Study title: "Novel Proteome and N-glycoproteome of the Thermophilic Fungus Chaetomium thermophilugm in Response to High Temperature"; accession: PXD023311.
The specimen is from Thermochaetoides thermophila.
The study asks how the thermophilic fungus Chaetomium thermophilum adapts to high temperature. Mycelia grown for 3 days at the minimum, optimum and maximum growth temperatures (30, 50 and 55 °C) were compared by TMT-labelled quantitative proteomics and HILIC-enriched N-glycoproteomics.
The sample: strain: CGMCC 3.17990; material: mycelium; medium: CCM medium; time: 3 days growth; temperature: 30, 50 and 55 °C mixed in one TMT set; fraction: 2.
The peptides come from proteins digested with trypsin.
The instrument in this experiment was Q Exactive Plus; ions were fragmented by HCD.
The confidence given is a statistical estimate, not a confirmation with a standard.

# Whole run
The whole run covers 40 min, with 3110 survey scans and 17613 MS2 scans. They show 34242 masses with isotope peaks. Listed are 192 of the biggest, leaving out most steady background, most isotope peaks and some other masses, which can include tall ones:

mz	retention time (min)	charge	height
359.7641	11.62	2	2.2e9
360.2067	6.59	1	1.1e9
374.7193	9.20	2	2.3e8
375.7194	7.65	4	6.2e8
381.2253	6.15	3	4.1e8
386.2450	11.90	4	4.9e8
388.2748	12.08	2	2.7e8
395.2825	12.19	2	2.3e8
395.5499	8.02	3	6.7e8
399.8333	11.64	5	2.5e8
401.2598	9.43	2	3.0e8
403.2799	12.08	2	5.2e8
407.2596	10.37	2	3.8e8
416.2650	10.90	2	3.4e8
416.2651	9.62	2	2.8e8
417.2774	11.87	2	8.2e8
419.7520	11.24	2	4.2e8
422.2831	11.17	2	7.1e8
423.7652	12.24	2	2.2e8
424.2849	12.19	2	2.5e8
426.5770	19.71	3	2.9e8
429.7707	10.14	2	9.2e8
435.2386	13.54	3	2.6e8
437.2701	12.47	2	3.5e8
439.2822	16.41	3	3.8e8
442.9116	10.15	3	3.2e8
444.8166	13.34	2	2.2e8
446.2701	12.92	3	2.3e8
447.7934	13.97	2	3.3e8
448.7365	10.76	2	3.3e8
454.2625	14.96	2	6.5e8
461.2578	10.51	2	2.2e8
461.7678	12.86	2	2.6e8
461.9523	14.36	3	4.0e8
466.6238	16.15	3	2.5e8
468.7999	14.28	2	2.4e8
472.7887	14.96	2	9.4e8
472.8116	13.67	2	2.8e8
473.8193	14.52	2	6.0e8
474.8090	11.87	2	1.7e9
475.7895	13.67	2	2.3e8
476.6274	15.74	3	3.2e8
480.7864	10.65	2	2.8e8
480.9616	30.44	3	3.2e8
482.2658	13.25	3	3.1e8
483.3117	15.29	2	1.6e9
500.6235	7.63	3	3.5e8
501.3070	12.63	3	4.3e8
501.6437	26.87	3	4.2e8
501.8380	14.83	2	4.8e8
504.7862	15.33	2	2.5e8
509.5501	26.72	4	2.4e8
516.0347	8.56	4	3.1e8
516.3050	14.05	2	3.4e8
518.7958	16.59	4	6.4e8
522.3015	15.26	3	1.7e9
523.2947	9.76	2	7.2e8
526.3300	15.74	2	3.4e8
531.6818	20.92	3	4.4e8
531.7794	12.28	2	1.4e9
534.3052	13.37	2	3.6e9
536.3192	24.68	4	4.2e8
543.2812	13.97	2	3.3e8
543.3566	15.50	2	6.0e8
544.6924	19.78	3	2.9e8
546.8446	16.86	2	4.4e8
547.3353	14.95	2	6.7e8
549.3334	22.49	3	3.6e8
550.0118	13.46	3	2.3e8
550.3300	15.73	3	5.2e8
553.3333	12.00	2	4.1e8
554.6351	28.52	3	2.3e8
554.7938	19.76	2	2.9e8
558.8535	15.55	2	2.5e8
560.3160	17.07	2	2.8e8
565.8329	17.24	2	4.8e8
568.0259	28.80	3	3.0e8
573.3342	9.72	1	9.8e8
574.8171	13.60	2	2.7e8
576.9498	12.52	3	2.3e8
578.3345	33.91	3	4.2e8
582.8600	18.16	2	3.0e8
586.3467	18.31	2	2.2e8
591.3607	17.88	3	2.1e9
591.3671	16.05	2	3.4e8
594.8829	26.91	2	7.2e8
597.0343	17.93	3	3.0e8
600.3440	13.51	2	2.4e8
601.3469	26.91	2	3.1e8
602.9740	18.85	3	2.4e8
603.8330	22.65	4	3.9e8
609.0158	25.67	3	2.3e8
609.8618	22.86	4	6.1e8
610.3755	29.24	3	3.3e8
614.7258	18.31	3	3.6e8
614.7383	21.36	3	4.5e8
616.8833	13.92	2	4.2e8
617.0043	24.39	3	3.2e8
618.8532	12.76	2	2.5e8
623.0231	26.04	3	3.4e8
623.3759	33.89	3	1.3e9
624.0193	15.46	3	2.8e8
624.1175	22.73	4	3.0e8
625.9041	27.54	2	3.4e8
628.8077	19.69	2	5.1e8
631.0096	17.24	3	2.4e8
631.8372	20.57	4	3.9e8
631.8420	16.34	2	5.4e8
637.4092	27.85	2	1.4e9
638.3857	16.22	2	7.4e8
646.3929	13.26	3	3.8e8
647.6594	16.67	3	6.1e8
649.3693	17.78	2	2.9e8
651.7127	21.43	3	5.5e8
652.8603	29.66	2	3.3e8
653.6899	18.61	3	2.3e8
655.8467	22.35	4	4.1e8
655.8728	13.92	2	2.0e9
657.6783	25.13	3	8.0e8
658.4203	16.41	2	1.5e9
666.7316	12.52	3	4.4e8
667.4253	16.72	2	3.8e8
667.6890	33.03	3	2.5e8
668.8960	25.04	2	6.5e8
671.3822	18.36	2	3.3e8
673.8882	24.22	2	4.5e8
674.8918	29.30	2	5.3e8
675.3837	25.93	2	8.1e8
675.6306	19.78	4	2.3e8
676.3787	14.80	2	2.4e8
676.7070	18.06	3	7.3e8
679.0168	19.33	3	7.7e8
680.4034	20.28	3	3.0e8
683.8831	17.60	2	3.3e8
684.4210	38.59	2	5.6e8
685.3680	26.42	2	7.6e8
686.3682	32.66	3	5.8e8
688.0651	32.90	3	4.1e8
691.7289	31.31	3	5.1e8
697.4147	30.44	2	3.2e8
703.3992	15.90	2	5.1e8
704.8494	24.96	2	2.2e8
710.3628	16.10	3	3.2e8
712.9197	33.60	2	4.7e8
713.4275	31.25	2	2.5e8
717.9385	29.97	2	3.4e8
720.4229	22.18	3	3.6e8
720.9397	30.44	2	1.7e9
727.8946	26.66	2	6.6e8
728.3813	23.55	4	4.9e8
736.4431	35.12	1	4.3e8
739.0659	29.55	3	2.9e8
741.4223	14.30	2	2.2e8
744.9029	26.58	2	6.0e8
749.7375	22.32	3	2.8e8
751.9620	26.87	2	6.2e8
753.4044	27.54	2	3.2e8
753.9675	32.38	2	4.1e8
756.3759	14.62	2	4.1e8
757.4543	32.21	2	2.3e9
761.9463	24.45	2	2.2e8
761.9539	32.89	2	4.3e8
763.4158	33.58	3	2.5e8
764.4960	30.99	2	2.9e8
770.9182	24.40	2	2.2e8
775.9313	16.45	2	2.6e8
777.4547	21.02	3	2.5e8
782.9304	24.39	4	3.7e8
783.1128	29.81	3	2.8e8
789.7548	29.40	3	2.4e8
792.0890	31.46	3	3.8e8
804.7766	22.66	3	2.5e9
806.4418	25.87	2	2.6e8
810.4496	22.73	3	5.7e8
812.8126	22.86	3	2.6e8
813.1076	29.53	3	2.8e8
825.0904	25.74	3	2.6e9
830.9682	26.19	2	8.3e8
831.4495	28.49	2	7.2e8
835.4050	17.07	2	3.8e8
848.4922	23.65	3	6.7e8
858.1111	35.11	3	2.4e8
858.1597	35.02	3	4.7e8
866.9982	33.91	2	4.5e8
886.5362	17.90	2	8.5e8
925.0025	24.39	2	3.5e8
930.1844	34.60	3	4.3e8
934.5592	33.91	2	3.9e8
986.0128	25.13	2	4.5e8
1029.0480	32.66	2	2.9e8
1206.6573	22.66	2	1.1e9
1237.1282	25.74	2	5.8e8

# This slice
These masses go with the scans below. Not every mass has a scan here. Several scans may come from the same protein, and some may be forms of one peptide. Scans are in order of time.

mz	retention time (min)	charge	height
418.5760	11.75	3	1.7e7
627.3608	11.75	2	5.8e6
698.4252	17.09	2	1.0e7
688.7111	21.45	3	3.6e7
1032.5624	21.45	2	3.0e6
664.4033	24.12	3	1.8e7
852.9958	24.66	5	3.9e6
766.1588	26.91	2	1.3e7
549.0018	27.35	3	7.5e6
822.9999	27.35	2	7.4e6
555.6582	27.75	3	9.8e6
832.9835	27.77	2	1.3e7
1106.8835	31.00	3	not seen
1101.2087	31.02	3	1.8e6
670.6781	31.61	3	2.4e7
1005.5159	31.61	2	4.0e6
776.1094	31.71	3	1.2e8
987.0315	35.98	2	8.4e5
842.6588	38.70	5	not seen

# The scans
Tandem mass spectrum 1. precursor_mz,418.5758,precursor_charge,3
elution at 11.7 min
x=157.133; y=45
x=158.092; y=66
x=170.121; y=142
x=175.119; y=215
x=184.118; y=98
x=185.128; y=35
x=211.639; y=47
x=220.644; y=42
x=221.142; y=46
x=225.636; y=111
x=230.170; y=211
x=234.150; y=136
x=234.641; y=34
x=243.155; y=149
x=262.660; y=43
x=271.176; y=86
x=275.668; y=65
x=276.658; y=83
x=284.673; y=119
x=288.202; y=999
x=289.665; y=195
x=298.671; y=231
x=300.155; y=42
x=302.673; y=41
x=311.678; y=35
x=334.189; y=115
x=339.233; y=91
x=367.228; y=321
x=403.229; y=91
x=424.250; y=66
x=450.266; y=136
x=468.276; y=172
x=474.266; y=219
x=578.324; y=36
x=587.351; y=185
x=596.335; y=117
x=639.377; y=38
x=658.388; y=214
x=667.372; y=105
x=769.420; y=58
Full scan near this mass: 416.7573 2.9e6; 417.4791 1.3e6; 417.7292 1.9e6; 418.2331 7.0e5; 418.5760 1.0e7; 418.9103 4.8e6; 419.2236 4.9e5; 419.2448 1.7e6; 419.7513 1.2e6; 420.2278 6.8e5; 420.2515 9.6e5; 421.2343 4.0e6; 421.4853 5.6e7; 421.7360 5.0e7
Sequence: [+229.1629]-HTQALADLR, probability 0.99
Interpreted peaks:
x=157.133; y=45; ann=AL-CO internal
x=158.092; y=66; ann=y1-NH3
x=170.121; y=142; ann=?
x=175.119; y=215; ann=y1
x=184.118; y=98; ann=b1^2
x=185.128; y=35; ann=AL internal
x=211.639; y=47; ann=?
x=220.644; y=42; ann=?
x=221.142; y=46; ann=?
x=225.636; y=111; ann=b2-H2O^2
x=230.170; y=211; ann=whole tag
x=234.150; y=136; ann=?
x=234.641; y=34; ann=b2^2
x=243.155; y=149; ann=?
x=262.660; y=43; ann=?
x=271.176; y=86; ann=y2-NH3
x=275.668; y=65; ann=?
x=276.658; y=83; ann=?
x=284.673; y=119; ann=?
x=288.202; y=999; ann=y2
x=289.665; y=195; ann=b3-H2O^2
x=298.671; y=231; ann=b3^2
x=300.155; y=42; ann=LAD internal
x=302.673; y=41; ann=?
x=311.678; y=35; ann=?
x=334.189; y=115; ann=b4^2
x=339.233; y=91; ann=a1
x=367.228; y=321; ann=b1
x=403.229; y=91; ann=y3
x=424.250; y=66; ann=?
x=450.266; y=136; ann=b2-H2O
x=468.276; y=172; ann=b2
x=474.266; y=219; ann=y4
x=578.324; y=36; ann=b3-H2O
x=587.351; y=185; ann=y5
x=596.335; y=117; ann=b3
x=639.377; y=38; ann=a4
x=658.388; y=214; ann=y6
x=667.372; y=105; ann=b4
x=769.420; y=58; ann=y7-NH3

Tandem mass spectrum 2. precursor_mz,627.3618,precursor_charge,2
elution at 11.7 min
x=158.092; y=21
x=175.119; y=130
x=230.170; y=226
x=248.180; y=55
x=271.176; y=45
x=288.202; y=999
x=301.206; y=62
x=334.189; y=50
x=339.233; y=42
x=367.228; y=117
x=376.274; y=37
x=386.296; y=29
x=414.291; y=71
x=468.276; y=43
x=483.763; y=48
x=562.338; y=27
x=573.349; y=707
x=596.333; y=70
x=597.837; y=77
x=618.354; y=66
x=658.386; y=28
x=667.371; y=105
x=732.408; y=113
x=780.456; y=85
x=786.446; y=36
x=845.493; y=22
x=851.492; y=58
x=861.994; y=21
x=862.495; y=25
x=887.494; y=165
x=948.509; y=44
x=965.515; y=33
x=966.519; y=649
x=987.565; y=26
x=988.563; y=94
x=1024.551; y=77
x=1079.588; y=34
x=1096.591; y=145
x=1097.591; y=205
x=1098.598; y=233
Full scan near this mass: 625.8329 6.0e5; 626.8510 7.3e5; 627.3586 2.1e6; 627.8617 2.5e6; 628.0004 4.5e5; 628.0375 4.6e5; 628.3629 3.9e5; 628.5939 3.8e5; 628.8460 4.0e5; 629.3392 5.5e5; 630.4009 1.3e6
The same neutral mass as scan 1, in a different charge state and at about the same time. The peaks in common include that scan's b1, b2, b3, b4, b4^2, y1, y2 and y6.
Sequence: [+229.1629]-HTQALADLR, probability 0.99
Interpreted peaks:
x=158.092; y=21; ann=y1-NH3
x=175.119; y=130; ann=y1
x=230.170; y=226; ann=whole tag
x=248.180; y=55; ann=?
x=271.176; y=45; ann=y2-NH3
x=288.202; y=999; ann=y2
x=301.206; y=62; ann=?
x=334.189; y=50; ann=b4^2
x=339.233; y=42; ann=a1
x=367.228; y=117; ann=b1
x=376.274; y=37; ann=?
x=386.296; y=29; ann=?
x=414.291; y=71; ann=?
x=468.276; y=43; ann=b2
x=483.763; y=48; ann=b7^2
x=562.338; y=27; ann=?
x=573.349; y=707; ann=?
x=596.333; y=70; ann=b3
x=597.837; y=77; ann=?
x=618.354; y=66; ann=p-H2O^2
x=658.386; y=28; ann=y6
x=667.371; y=105; ann=b4
x=732.408; y=113; ann=?
x=780.456; y=85; ann=b5
x=786.446; y=36; ann=y7
x=845.493; y=22; ann=?
x=851.492; y=58; ann=b6
x=861.994; y=21; ann=?
x=862.495; y=25; ann=?
x=887.494; y=165; ann=y8
x=948.509; y=44; ann=b7-H2O
x=965.515; y=33; ann=?
x=966.519; y=649; ann=b7
x=987.565; y=26; ann=?
x=988.563; y=94; ann=?
x=1024.551; y=77; ann=?
x=1079.588; y=34; ann=?
x=1096.591; y=145; ann=?
x=1097.591; y=205; ann=?
x=1098.598; y=233; ann=?

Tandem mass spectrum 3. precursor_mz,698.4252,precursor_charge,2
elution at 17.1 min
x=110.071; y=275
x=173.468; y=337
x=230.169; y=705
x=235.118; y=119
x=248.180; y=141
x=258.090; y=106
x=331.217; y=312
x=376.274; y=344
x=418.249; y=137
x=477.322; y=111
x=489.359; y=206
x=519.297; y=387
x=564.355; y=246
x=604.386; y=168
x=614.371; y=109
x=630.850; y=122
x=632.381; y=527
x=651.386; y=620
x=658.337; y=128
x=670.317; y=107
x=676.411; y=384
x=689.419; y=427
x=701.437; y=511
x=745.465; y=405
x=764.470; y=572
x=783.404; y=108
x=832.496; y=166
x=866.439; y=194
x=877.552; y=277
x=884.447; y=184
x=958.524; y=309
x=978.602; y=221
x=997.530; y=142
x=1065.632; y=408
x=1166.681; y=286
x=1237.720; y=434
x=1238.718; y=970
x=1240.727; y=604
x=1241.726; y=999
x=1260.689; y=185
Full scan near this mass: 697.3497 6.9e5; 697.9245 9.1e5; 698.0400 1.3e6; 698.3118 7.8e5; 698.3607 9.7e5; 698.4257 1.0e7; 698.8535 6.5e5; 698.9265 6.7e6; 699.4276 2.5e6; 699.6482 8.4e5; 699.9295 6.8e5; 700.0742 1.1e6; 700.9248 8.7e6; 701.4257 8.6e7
Sequence: [+229.1629]-TSTILSSTK[+229.1629], probability 0.99
Interpreted peaks:
x=110.071; y=275; ann=?
x=173.468; y=337; ann=?
x=230.169; y=705; ann=whole tag
x=235.118; y=119; ann=?
x=248.180; y=141; ann=?
x=258.090; y=106; ann=?
x=331.217; y=312; ann=b1
x=376.274; y=344; ann=y1
x=418.249; y=137; ann=b2
x=477.322; y=111; ann=y2
x=489.359; y=206; ann=?
x=519.297; y=387; ann=b3
x=564.355; y=246; ann=y3
x=604.386; y=168; ann=?
x=614.371; y=109; ann=b4-H2O
x=630.850; y=122; ann=?
x=632.381; y=527; ann=b4
x=651.386; y=620; ann=y4
x=658.337; y=128; ann=?
x=670.317; y=107; ann=?
x=676.411; y=384; ann=?
x=689.419; y=427; ann=p-H2O^2
x=701.437; y=511; ann=?
x=745.465; y=405; ann=b5
x=764.470; y=572; ann=y5
x=783.404; y=108; ann=?
x=832.496; y=166; ann=b6
x=866.439; y=194; ann=?
x=877.552; y=277; ann=y6
x=884.447; y=184; ann=?
x=958.524; y=309; ann=?
x=978.602; y=221; ann=y7
x=997.530; y=142; ann=?
x=1065.632; y=408; ann=y8
x=1166.681; y=286; ann=?
x=1237.720; y=434; ann=?
x=1238.718; y=970; ann=?
x=1240.727; y=604; ann=?
x=1241.726; y=999; ann=?
x=1260.689; y=185; ann=?
Looks chimeric with: [+229.1629]-HGDMITIHPC[+57.0215]PDIK[+229.1629] [z=3] - 489.359 y2, 604.386 y3, 670.317 b4, 701.437 y4, 783.404 b5, 884.447 b6, 958.524 y6, 997.530 b7

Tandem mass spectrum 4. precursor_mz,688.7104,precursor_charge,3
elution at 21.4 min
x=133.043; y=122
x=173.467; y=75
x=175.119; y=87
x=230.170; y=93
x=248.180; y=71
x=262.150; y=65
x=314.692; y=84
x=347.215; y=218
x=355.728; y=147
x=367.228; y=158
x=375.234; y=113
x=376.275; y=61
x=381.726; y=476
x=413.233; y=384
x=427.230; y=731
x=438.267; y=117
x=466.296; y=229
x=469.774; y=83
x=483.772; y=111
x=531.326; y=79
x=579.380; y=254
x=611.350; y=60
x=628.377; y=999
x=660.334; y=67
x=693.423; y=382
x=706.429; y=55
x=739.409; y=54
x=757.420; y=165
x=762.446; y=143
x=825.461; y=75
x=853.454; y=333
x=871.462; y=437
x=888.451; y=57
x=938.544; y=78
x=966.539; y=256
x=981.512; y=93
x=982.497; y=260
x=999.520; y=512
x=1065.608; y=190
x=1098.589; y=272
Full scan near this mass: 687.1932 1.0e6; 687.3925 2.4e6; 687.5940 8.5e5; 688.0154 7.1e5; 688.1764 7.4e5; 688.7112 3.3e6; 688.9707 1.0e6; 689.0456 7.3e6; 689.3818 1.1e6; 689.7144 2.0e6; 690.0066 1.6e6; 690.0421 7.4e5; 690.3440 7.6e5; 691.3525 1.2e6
Sequence: [+229.1629]-HVLNC[+57.0215]LVQNEPGVLSR, probability 0.99
Interpreted peaks:
x=133.043; y=122; ann=imm. C(cam)
x=173.467; y=75; ann=?
x=175.119; y=87; ann=y1
x=230.170; y=93; ann=whole tag
x=248.180; y=71; ann=?
x=262.150; y=65; ann=y2
x=314.692; y=84; ann=y6^2
x=347.215; y=218; ann=b4^2
x=355.728; y=147; ann=?
x=367.228; y=158; ann=b1
x=375.234; y=113; ann=y3
x=376.275; y=61; ann=?
x=381.726; y=476; ann=?
x=413.233; y=384; ann=?
x=427.230; y=731; ann=b5^2
x=438.267; y=117; ann=?
x=466.296; y=229; ann=b2
x=469.774; y=83; ann=?
x=483.772; y=111; ann=b6^2
x=531.326; y=79; ann=y5
x=579.380; y=254; ann=b3
x=611.350; y=60; ann=y6-NH3
x=628.377; y=999; ann=y6
x=660.334; y=67; ann=?
x=693.423; y=382; ann=b4
x=706.429; y=55; ann=?
x=739.409; y=54; ann=y7-H2O
x=757.420; y=165; ann=y7
x=762.446; y=143; ann=?
x=825.461; y=75; ann=a5
x=853.454; y=333; ann=b5
x=871.462; y=437; ann=y8
x=888.451; y=57; ann=?
x=938.544; y=78; ann=a6
x=966.539; y=256; ann=b6
x=981.512; y=93; ann=y9-H2O
x=982.497; y=260; ann=y9-NH3
x=999.520; y=512; ann=y9
x=1065.608; y=190; ann=b7
x=1098.589; y=272; ann=y10

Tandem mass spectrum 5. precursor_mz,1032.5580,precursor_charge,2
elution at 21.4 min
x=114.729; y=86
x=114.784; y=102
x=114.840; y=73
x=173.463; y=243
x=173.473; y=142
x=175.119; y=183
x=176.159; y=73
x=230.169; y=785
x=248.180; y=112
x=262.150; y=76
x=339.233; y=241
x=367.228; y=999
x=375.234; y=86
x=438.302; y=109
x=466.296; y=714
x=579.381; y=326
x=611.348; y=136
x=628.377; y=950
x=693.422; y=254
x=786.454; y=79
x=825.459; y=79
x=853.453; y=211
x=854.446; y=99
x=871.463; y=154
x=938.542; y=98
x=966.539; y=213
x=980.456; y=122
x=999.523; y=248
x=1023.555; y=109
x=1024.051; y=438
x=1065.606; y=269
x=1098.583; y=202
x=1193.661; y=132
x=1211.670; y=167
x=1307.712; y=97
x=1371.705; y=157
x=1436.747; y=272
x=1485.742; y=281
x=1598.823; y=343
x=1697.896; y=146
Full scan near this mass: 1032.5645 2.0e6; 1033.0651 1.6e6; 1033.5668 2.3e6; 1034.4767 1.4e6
The same neutral mass as scan 4, at another charge and at about the same time. Recurring here: scan 4's b7, y1, y2, y3, y6, y8, y9 and y10.
Sequence: [+229.1629]-HVLNC[+57.0215]LVQNEPGVLSR, probability 0.99
Interpreted peaks:
x=114.729; y=86; ann=?
x=114.784; y=102; ann=?
x=114.840; y=73; ann=?
x=173.463; y=243; ann=?
x=173.473; y=142; ann=?
x=175.119; y=183; ann=y1
x=176.159; y=73; ann=?
x=230.169; y=785; ann=whole tag
x=248.180; y=112; ann=?
x=262.150; y=76; ann=y2
x=339.233; y=241; ann=a1
x=367.228; y=999; ann=b1
x=375.234; y=86; ann=y3
x=438.302; y=109; ann=a2
x=466.296; y=714; ann=b2
x=579.381; y=326; ann=b3
x=611.348; y=136; ann=y6-NH3
x=628.377; y=950; ann=y6
x=693.422; y=254; ann=b4
x=786.454; y=79; ann=?
x=825.459; y=79; ann=a5
x=853.453; y=211; ann=b5
x=854.446; y=99; ann=?
x=871.463; y=154; ann=y8
x=938.542; y=98; ann=a6
x=966.539; y=213; ann=b6
x=980.456; y=122; ann=?
x=999.523; y=248; ann=y9
x=1023.555; y=109; ann=p-H2O^2
x=1024.051; y=438; ann=p-NH3^2
x=1065.606; y=269; ann=b7
x=1098.583; y=202; ann=y10
x=1193.661; y=132; ann=b8
x=1211.670; y=167; ann=y11
x=1307.712; y=97; ann=b9
x=1371.705; y=157; ann=y12
x=1436.747; y=272; ann=b10
x=1485.742; y=281; ann=y13
x=1598.823; y=343; ann=y14
x=1697.896; y=146; ann=y15

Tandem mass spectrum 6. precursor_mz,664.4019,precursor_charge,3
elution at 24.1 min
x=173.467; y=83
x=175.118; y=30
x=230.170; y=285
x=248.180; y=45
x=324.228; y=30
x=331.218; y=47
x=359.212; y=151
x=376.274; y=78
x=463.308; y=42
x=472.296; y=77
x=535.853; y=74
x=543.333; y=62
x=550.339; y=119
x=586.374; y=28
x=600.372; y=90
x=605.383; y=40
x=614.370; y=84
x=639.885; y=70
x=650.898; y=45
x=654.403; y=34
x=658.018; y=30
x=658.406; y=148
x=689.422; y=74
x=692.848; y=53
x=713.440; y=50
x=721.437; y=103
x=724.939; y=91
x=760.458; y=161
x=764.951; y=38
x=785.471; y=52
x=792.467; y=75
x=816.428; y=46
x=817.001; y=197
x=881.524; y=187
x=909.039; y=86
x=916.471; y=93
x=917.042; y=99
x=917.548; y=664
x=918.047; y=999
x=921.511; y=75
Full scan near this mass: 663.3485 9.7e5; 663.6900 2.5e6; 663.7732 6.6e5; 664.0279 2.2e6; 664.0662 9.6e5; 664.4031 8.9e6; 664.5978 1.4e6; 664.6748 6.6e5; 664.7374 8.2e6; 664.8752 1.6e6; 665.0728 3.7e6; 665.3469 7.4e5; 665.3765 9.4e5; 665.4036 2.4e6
Sequence: [+229.1629]-EIAAVK[+229.1629]EEISSK[+229.1629], probability 0.99
Interpreted peaks:
x=173.467; y=83; ann=?
x=175.118; y=30; ann=?
x=230.170; y=285; ann=whole tag
x=248.180; y=45; ann=?
x=324.228; y=30; ann=?
x=331.218; y=47; ann=a1
x=359.212; y=151; ann=b1
x=376.274; y=78; ann=y1
x=463.308; y=42; ann=y2
x=472.296; y=77; ann=b2
x=535.853; y=74; ann=b6^2
x=543.333; y=62; ann=b3
x=550.339; y=119; ann=y3
x=586.374; y=28; ann=a4
x=600.372; y=90; ann=b7^2
x=605.383; y=40; ann=?
x=614.370; y=84; ann=b4
x=639.885; y=70; ann=y7^2
x=650.898; y=45; ann=?
x=654.403; y=34; ann=?
x=658.018; y=30; ann=?
x=658.406; y=148; ann=p-H2O^3
x=689.422; y=74; ann=y8^2
x=692.848; y=53; ann=?
x=713.440; y=50; ann=b5
x=721.437; y=103; ann=b9^2
x=724.939; y=91; ann=y9^2
x=760.458; y=161; ann=y10^2
x=764.951; y=38; ann=b10^2
x=785.471; y=52; ann=?
x=792.467; y=75; ann=y5
x=816.428; y=46; ann=?
x=817.001; y=197; ann=y11^2
x=881.524; y=187; ann=?
x=909.039; y=86; ann=?
x=916.471; y=93; ann=?
x=917.042; y=99; ann=?
x=917.548; y=664; ann=?
x=918.047; y=999; ann=?
x=921.511; y=75; ann=y6

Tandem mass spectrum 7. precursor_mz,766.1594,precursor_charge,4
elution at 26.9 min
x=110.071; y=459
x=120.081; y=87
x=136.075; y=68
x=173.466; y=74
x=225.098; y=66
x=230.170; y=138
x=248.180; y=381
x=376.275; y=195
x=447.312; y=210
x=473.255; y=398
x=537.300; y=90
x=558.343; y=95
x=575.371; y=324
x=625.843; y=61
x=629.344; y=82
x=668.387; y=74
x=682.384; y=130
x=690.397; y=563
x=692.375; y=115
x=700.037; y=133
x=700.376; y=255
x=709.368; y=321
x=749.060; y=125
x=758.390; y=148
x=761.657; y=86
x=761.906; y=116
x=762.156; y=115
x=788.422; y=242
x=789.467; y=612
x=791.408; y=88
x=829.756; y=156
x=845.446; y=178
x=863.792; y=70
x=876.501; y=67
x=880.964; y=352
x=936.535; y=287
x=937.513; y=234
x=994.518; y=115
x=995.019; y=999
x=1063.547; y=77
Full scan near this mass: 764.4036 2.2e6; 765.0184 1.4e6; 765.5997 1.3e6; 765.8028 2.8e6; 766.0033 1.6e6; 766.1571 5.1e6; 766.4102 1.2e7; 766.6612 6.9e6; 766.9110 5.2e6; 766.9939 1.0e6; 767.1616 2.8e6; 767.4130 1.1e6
Sequence: unassigned

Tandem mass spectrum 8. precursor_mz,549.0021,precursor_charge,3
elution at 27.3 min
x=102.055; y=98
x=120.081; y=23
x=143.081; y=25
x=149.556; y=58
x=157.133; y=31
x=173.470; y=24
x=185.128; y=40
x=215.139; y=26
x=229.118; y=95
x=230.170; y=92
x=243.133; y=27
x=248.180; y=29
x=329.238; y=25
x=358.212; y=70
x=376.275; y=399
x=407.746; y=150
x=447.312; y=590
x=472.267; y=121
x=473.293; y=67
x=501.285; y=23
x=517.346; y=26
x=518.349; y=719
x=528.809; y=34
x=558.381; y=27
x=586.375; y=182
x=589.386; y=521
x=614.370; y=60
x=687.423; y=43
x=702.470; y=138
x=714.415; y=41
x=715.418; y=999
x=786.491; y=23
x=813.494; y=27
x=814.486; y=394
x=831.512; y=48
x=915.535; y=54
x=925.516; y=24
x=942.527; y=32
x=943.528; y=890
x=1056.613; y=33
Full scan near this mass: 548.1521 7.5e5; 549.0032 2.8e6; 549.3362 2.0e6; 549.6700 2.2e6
Sequence: [+229.1629]-VSGLEVELAAAK[+229.1629], probability 0.99
Interpreted peaks:
x=102.055; y=98; ann=imm. E
x=120.081; y=23; ann=?
x=143.081; y=25; ann=AA internal
x=149.556; y=58; ann=?
x=157.133; y=31; ann=LA-CO internal
x=173.470; y=24; ann=?
x=185.128; y=40; ann=LA internal
x=215.139; y=26; ann=LE-CO internal
x=229.118; y=95; ann=EV internal
x=230.170; y=92; ann=whole tag
x=243.133; y=27; ann=LE internal
x=248.180; y=29; ann=?
x=329.238; y=25; ann=b1
x=358.212; y=70; ann=?
x=376.275; y=399; ann=y1
x=407.746; y=150; ann=y6-NH3^2
x=447.312; y=590; ann=y2
x=472.267; y=121; ann=?
x=473.293; y=67; ann=b3
x=501.285; y=23; ann=?
x=517.346; y=26; ann=?
x=518.349; y=719; ann=y3
x=528.809; y=34; ann=?
x=558.381; y=27; ann=a4
x=586.375; y=182; ann=b4
x=589.386; y=521; ann=y4
x=614.370; y=60; ann=?
x=687.423; y=43; ann=a5
x=702.470; y=138; ann=y5
x=714.415; y=41; ann=?
x=715.418; y=999; ann=b5
x=786.491; y=23; ann=a6
x=813.494; y=27; ann=?
x=814.486; y=394; ann=b6
x=831.512; y=48; ann=y6
x=915.535; y=54; ann=a7
x=925.516; y=24; ann=b7-H2O
x=942.527; y=32; ann=?
x=943.528; y=890; ann=b7
x=1056.613; y=33; ann=b8

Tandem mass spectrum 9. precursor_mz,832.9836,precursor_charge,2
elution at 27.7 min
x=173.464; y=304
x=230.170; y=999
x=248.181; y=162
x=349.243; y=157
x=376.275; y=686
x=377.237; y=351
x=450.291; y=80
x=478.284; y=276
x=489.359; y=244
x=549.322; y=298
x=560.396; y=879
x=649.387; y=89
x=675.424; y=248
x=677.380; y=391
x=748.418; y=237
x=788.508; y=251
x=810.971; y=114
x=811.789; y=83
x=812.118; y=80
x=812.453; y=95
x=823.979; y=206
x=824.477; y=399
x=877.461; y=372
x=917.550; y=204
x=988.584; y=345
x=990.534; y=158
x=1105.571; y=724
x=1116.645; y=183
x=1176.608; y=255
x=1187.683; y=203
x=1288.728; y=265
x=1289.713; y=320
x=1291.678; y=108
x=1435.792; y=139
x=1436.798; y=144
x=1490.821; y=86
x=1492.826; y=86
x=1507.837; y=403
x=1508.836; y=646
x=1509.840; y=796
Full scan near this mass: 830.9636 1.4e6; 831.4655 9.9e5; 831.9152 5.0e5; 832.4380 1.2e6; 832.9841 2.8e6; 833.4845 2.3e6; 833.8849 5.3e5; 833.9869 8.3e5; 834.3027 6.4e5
Sequence: [+229.1629]-FTAQAELDALK[+229.1629], probability 0.99
Interpreted peaks:
x=173.464; y=304; ann=?
x=230.170; y=999; ann=whole tag
x=248.181; y=162; ann=?
x=349.243; y=157; ann=a1
x=376.275; y=686; ann=y1
x=377.237; y=351; ann=b1
x=450.291; y=80; ann=a2
x=478.284; y=276; ann=b2
x=489.359; y=244; ann=y2
x=549.322; y=298; ann=b3
x=560.396; y=879; ann=y3
x=649.387; y=89; ann=a4
x=675.424; y=248; ann=y4
x=677.380; y=391; ann=b4
x=748.418; y=237; ann=b5
x=788.508; y=251; ann=y5
x=810.971; y=114; ann=?
x=811.789; y=83; ann=?
x=812.118; y=80; ann=?
x=812.453; y=95; ann=?
x=823.979; y=206; ann=p-H2O^2
x=824.477; y=399; ann=p-NH3^2
x=877.461; y=372; ann=b6
x=917.550; y=204; ann=y6
x=988.584; y=345; ann=y7
x=990.534; y=158; ann=?
x=1105.571; y=724; ann=b8
x=1116.645; y=183; ann=y8
x=1176.608; y=255; ann=b9
x=1187.683; y=203; ann=y9
x=1288.728; y=265; ann=y10
x=1289.713; y=320; ann=?
x=1291.678; y=108; ann=?
x=1435.792; y=139; ann=?
x=1436.798; y=144; ann=?
x=1490.821; y=86; ann=?
x=1492.826; y=86; ann=?
x=1507.837; y=403; ann=?
x=1508.836; y=646; ann=?
x=1509.840; y=796; ann=?

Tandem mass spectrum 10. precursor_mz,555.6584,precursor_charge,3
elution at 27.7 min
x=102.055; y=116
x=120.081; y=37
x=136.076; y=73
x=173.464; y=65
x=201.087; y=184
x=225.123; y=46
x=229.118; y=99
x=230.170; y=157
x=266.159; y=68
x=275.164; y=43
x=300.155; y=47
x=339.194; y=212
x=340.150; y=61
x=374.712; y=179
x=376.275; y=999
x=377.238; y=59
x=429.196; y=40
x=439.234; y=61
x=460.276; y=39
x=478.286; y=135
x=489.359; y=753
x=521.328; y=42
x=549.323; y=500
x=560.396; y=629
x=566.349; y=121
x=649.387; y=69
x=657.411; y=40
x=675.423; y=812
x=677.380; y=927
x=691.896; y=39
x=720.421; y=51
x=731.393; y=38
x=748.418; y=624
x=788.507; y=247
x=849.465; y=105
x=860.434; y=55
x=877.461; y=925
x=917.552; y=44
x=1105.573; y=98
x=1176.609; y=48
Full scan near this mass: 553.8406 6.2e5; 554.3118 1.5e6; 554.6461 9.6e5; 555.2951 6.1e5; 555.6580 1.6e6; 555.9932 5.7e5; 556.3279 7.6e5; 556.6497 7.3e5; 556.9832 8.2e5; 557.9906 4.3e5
Same neutral mass as scan 9, at another charge and at about the same time. Recurring here: that scan's b8, b9, y1, y2, y3, y4, y5 and y6.
Sequence: [+229.1629]-FTAQAELDALK[+229.1629], probability 0.99
Interpreted peaks:
x=102.055; y=116; ann=imm. E
x=120.081; y=37; ann=imm. F
x=136.076; y=73; ann=?
x=173.464; y=65; ann=?
x=201.087; y=184; ann=AE internal
x=225.123; y=46; ann=?
x=229.118; y=99; ann=LD internal
x=230.170; y=157; ann=whole tag
x=266.159; y=68; ann=?
x=275.164; y=43; ann=?
x=300.155; y=47; ann=LDA internal
x=339.194; y=212; ann=?
x=340.150; y=61; ann=?
x=374.712; y=179; ann=?
x=376.275; y=999; ann=y1
x=377.238; y=59; ann=b1
x=429.196; y=40; ann=AELD internal
x=439.234; y=61; ann=?
x=460.276; y=39; ann=b2-H2O
x=478.286; y=135; ann=b2
x=489.359; y=753; ann=y2
x=521.328; y=42; ann=a3
x=549.323; y=500; ann=b3
x=560.396; y=629; ann=y3
x=566.349; y=121; ann=?
x=649.387; y=69; ann=a4
x=657.411; y=40; ann=y4-H2O
x=675.423; y=812; ann=y4
x=677.380; y=927; ann=b4
x=691.896; y=39; ann=?
x=720.421; y=51; ann=a5
x=731.393; y=38; ann=b5-NH3
x=748.418; y=624; ann=b5
x=788.507; y=247; ann=y5
x=849.465; y=105; ann=a6
x=860.434; y=55; ann=b6-NH3
x=877.461; y=925; ann=b6
x=917.552; y=44; ann=y6
x=1105.573; y=98; ann=b8
x=1176.609; y=48; ann=b9

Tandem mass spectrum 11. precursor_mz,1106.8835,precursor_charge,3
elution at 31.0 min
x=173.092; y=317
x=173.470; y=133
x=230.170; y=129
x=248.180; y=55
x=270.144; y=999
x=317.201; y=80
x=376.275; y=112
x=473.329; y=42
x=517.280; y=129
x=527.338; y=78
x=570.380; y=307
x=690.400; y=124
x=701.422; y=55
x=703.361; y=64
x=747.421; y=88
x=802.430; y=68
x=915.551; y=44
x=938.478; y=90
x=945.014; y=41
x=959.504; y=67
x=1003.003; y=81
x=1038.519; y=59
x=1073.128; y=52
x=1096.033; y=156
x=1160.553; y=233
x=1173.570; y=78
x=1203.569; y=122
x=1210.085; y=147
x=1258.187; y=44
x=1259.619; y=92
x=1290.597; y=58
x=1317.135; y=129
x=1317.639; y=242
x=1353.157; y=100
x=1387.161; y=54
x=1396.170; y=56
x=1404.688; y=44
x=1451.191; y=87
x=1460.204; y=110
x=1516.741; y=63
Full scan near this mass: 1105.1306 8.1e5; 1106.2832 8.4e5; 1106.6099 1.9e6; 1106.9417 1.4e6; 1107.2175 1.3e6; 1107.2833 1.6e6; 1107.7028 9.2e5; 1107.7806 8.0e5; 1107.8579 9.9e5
Sequence: [+229.1629]-SPLYGPDEDSPMK[+229.1629]EADEVVDASQLP[+15.9949]PG with an M+1 precursor, probability 0.65; else [+229.1629]-SPLYGPDEDSPMK[+229.1629]EADEVVDASQLPP[+15.9949]G with an M+1 precursor, probability 0.25
Interpreted peaks, taking the likeliest candidate:
x=173.092; y=317; ann=y2
x=173.470; y=133; ann=?
x=230.170; y=129; ann=whole tag
x=248.180; y=55; ann=?
x=270.144; y=999; ann=?
x=317.201; y=80; ann=b1
x=376.275; y=112; ann=?
x=473.329; y=42; ann=?
x=517.280; y=129; ann=?
x=527.338; y=78; ann=b3
x=570.380; y=307; ann=?
x=690.400; y=124; ann=b4
x=701.422; y=55; ann=?
x=703.361; y=64; ann=?
x=747.421; y=88; ann=b5
x=802.430; y=68; ann=?
x=915.551; y=44; ann=?
x=938.478; y=90; ann=b13^2
x=945.014; y=41; ann=?
x=959.504; y=67; ann=b7
x=1003.003; y=81; ann=b14^2
x=1038.519; y=59; ann=b15^2
x=1073.128; y=52; ann=?
x=1096.033; y=156; ann=b16^2
x=1160.553; y=233; ann=b17^2
x=1173.570; y=78; ann=?
x=1203.569; y=122; ann=b9
x=1210.085; y=147; ann=b18^2
x=1258.187; y=44; ann=?
x=1259.619; y=92; ann=b19^2
x=1290.597; y=58; ann=b10
x=1317.135; y=129; ann=b20^2
x=1317.639; y=242; ann=b20^2 isotope
x=1353.157; y=100; ann=?
x=1387.161; y=54; ann=b22-H2O^2
x=1396.170; y=56; ann=b22^2
x=1404.688; y=44; ann=?
x=1451.191; y=87; ann=b23-H2O^2
x=1460.204; y=110; ann=b23^2
x=1516.741; y=63; ann=b24^2

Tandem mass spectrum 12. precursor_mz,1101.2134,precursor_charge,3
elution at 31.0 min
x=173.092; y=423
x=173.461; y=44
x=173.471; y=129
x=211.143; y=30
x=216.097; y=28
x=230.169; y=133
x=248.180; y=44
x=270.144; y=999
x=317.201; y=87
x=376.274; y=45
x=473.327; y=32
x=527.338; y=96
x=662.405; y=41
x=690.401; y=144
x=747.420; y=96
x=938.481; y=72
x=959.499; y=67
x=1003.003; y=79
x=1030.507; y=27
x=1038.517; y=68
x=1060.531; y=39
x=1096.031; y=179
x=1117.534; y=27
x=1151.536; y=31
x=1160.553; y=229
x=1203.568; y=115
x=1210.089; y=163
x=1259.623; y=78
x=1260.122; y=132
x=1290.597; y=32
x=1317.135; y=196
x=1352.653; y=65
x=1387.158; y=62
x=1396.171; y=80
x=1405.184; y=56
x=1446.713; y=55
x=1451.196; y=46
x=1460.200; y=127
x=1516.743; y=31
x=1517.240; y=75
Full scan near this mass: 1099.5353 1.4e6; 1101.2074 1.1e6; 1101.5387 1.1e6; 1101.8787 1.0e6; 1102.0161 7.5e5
Sequence: [+229.1629]-SPLYGPDEDSPMK[+229.1629]EADEVVDASQLPPG, probability 0.99
Interpreted peaks:
x=173.092; y=423; ann=y2
x=173.461; y=44; ann=?
x=173.471; y=129; ann=?
x=211.143; y=30; ann=PL internal
x=216.097; y=28; ann=SQ internal
x=230.169; y=133; ann=whole tag
x=248.180; y=44; ann=?
x=270.144; y=999; ann=y3
x=317.201; y=87; ann=b1
x=376.274; y=45; ann=?
x=473.327; y=32; ann=?
x=527.338; y=96; ann=b3
x=662.405; y=41; ann=a4
x=690.401; y=144; ann=b4
x=747.420; y=96; ann=b5
x=938.481; y=72; ann=b13^2
x=959.499; y=67; ann=b7
x=1003.003; y=79; ann=b14^2
x=1030.507; y=27; ann=?
x=1038.517; y=68; ann=b15^2
x=1060.531; y=39; ann=?
x=1096.031; y=179; ann=b16^2
x=1117.534; y=27; ann=?
x=1151.536; y=31; ann=?
x=1160.553; y=229; ann=b17^2
x=1203.568; y=115; ann=b9
x=1210.089; y=163; ann=b18^2
x=1259.623; y=78; ann=b19^2
x=1260.122; y=132; ann=b19^2 isotope
x=1290.597; y=32; ann=b10
x=1317.135; y=196; ann=b20^2
x=1352.653; y=65; ann=b21^2
x=1387.158; y=62; ann=b22-H2O^2
x=1396.171; y=80; ann=b22^2
x=1405.184; y=56; ann=?
x=1446.713; y=55; ann=?
x=1451.196; y=46; ann=b23-H2O^2
x=1460.200; y=127; ann=b23^2
x=1516.743; y=31; ann=b24^2
x=1517.240; y=75; ann=b24^2 isotope

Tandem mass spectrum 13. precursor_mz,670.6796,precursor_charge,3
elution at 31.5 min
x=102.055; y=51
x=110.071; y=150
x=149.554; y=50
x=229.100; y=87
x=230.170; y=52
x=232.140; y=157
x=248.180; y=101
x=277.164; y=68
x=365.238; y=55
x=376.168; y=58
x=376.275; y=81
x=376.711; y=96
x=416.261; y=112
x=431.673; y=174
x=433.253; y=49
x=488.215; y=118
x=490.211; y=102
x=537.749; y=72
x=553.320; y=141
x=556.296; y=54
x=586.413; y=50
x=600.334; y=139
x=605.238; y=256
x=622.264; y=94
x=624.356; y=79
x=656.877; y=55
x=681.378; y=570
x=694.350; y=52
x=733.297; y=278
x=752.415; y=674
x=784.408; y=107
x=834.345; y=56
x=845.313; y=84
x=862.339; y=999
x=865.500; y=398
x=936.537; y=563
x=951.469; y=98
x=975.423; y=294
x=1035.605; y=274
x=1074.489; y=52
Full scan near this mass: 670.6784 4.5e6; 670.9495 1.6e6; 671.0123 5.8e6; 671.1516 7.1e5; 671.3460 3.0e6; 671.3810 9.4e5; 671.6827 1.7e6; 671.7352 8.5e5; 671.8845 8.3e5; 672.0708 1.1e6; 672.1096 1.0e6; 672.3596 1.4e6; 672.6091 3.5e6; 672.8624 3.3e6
Sequence: [+229.1629]-SNEPDGSSAALASM[+15.9949]AK[+229.1629], probability 0.90
Interpreted peaks:
x=102.055; y=51; ann=imm. E
x=110.071; y=150; ann=?
x=149.554; y=50; ann=?
x=229.100; y=87; ann=?
x=230.170; y=52; ann=whole tag
x=232.140; y=157; ann=?
x=248.180; y=101; ann=?
x=277.164; y=68; ann=?
x=365.238; y=55; ann=?
x=376.168; y=58; ann=?
x=376.275; y=81; ann=y1
x=376.711; y=96; ann=y5^2
x=416.261; y=112; ann=?
x=431.673; y=174; ann=?
x=433.253; y=49; ann=y6^2
x=488.215; y=118; ann=?
x=490.211; y=102; ann=?
x=537.749; y=72; ann=?
x=553.320; y=141; ann=?
x=556.296; y=54; ann=?
x=586.413; y=50; ann=?
x=600.334; y=139; ann=?
x=605.238; y=256; ann=?
x=622.264; y=94; ann=?
x=624.356; y=79; ann=?
x=656.877; y=55; ann=?
x=681.378; y=570; ann=y4
x=694.350; y=52; ann=?
x=733.297; y=278; ann=?
x=752.415; y=674; ann=y5
x=784.408; y=107; ann=?
x=834.345; y=56; ann=?
x=845.313; y=84; ann=?
x=862.339; y=999; ann=?
x=865.500; y=398; ann=y6
x=936.537; y=563; ann=y7
x=951.469; y=98; ann=?
x=975.423; y=294; ann=?
x=1035.605; y=274; ann=?
x=1074.489; y=52; ann=b9

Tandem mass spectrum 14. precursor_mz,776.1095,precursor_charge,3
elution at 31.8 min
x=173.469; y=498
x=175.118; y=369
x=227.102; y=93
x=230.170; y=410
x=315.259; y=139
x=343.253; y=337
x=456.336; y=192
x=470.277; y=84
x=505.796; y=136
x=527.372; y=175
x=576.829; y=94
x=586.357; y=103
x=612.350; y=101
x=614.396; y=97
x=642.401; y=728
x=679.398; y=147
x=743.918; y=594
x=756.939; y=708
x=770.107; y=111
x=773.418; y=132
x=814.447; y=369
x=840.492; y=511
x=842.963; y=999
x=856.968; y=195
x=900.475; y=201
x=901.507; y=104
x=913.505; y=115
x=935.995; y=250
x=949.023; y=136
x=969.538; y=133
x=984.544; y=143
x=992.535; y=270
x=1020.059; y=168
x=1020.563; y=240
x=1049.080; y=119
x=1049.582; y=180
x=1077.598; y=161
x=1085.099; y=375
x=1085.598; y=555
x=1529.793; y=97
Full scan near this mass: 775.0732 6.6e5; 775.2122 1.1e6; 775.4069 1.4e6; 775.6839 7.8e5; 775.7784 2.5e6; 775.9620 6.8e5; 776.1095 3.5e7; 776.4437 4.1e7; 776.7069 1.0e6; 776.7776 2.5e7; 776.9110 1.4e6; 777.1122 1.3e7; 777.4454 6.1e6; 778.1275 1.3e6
Sequence: not identified

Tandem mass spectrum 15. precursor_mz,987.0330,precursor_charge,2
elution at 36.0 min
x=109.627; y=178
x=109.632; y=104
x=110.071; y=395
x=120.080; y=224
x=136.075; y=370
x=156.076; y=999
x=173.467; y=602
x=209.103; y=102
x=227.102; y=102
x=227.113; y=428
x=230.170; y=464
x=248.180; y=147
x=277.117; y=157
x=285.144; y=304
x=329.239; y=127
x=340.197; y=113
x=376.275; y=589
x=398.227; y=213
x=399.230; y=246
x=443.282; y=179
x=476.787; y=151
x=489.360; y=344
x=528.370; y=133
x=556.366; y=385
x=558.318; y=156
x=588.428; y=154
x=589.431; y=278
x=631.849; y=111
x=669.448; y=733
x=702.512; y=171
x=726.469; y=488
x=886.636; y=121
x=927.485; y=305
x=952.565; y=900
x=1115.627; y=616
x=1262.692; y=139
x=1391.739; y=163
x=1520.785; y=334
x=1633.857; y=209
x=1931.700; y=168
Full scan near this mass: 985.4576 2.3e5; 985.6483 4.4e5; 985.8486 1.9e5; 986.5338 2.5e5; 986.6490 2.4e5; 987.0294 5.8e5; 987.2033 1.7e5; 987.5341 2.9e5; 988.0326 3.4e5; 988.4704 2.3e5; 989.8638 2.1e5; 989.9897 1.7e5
Sequence: [+229.1629]-VNILGPEYFEELLAH, probability 0.99
Interpreted peaks:
x=109.627; y=178; ann=?
x=109.632; y=104; ann=?
x=110.071; y=395; ann=imm. H
x=120.080; y=224; ann=imm. F
x=136.075; y=370; ann=imm. Y
x=156.076; y=999; ann=y1
x=173.467; y=602; ann=?
x=209.103; y=102; ann=y2-H2O
x=227.102; y=102; ann=PE internal
x=227.113; y=428; ann=y2
x=230.170; y=464; ann=whole tag
x=248.180; y=147; ann=?
x=277.117; y=157; ann=FE internal
x=285.144; y=304; ann=?
x=329.239; y=127; ann=b1
x=340.197; y=113; ann=y3
x=376.275; y=589; ann=?
x=398.227; y=213; ann=?
x=399.230; y=246; ann=?
x=443.282; y=179; ann=b2
x=476.787; y=151; ann=?
x=489.360; y=344; ann=?
x=528.370; y=133; ann=a3
x=556.366; y=385; ann=b3
x=558.318; y=156; ann=?
x=588.428; y=154; ann=?
x=589.431; y=278; ann=?
x=631.849; y=111; ann=?
x=669.448; y=733; ann=b4
x=702.512; y=171; ann=?
x=726.469; y=488; ann=b5
x=886.636; y=121; ann=?
x=927.485; y=305; ann=?
x=952.565; y=900; ann=b7
x=1115.627; y=616; ann=b8
x=1262.692; y=139; ann=b9
x=1391.739; y=163; ann=b10
x=1520.785; y=334; ann=b11
x=1633.857; y=209; ann=b12
x=1931.700; y=168; ann=?

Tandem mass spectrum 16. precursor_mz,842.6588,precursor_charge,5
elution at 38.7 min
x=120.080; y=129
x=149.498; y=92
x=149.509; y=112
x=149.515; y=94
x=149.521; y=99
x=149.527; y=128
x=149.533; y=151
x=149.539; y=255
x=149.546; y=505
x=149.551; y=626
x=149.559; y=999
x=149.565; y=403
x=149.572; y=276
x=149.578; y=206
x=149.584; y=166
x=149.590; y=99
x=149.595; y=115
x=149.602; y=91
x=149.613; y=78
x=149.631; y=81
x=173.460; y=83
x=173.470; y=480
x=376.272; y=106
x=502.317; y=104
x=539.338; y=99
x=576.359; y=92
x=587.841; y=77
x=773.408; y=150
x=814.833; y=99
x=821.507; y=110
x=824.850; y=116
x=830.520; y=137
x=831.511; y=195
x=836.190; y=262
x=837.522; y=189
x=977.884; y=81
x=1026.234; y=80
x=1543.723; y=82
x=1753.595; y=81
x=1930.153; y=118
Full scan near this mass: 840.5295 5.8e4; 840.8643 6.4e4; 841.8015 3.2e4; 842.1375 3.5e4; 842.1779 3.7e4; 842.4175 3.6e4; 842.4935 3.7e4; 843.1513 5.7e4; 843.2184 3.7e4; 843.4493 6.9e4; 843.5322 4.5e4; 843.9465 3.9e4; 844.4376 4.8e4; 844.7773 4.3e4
Sequence: none found

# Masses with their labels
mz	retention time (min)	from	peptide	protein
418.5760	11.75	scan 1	[+229.1629]-HTQALADLR	Uncharacterized protein (G0SAQ6)
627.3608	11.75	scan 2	[+229.1629]-HTQALADLR	Uncharacterized protein (G0SAQ6)
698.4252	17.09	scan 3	[+229.1629]-TSTILSSTK[+229.1629]	Uncharacterized protein (G0SAQ6)
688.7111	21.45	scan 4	[+229.1629]-HVLNC[+57.0215]LVQNEPGVLSR	Acetolactate synthase small subunit-like protein (G0S046)
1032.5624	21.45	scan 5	[+229.1629]-HVLNC[+57.0215]LVQNEPGVLSR	Acetolactate synthase small subunit-like protein (G0S046)
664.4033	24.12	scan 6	[+229.1629]-EIAAVK[+229.1629]EEISSK[+229.1629]	Uncharacterized protein (G0SAQ6)
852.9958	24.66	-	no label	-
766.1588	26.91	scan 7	no label	-
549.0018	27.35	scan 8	[+229.1629]-VSGLEVELAAAK[+229.1629]	Uncharacterized protein (G0SAQ6)
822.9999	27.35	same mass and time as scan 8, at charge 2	[+229.1629]-VSGLEVELAAAK[+229.1629]	Uncharacterized protein (G0SAQ6)
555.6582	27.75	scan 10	[+229.1629]-FTAQAELDALK[+229.1629]	Uncharacterized protein (G0SAQ6)
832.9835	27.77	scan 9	[+229.1629]-FTAQAELDALK[+229.1629]	Uncharacterized protein (G0SAQ6)
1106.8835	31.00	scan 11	[+229.1629]-SPLYGPDEDSPMK[+229.1629]EADEVVDASQLP[+15.9949]PG with an M+1 precursor (site uncertain)	Acetolactate synthase small subunit-like protein (G0S046)
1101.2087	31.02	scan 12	[+229.1629]-SPLYGPDEDSPMK[+229.1629]EADEVVDASQLPPG	Acetolactate synthase small subunit-like protein (G0S046)
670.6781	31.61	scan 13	[+229.1629]-SNEPDGSSAALASM[+15.9949]AK[+229.1629]	Uncharacterized protein (G0SAQ6)
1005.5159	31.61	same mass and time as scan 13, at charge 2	[+229.1629]-SNEPDGSSAALASM[+15.9949]AK[+229.1629]	Uncharacterized protein (G0SAQ6)
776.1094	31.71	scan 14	no label	-
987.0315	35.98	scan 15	[+229.1629]-VNILGPEYFEELLAH	Acetolactate synthase small subunit-like protein (G0S046)
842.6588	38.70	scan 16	no label	-

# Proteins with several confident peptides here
- Scans 1, 2, 3, 6, 8, 9, 10 and 13: 6 peptides of Uncharacterized protein (CTHT_0043130, G0SAQ6, Chaetomium thermophilum). These scans cover residues 245-253, 614-625, 940-948, 1052-1062, 1099-1110 and 1235-1250 of its 1294 residues.
- Scans 4, 5, 11, 12 and 15: 3 peptides of Acetolactate synthase small subunit-like protein (CTHT_0008710, G0S046, Chaetomium thermophilum). These scans cover residues 88-103, 176-190 and 299-325 of its 325 residues.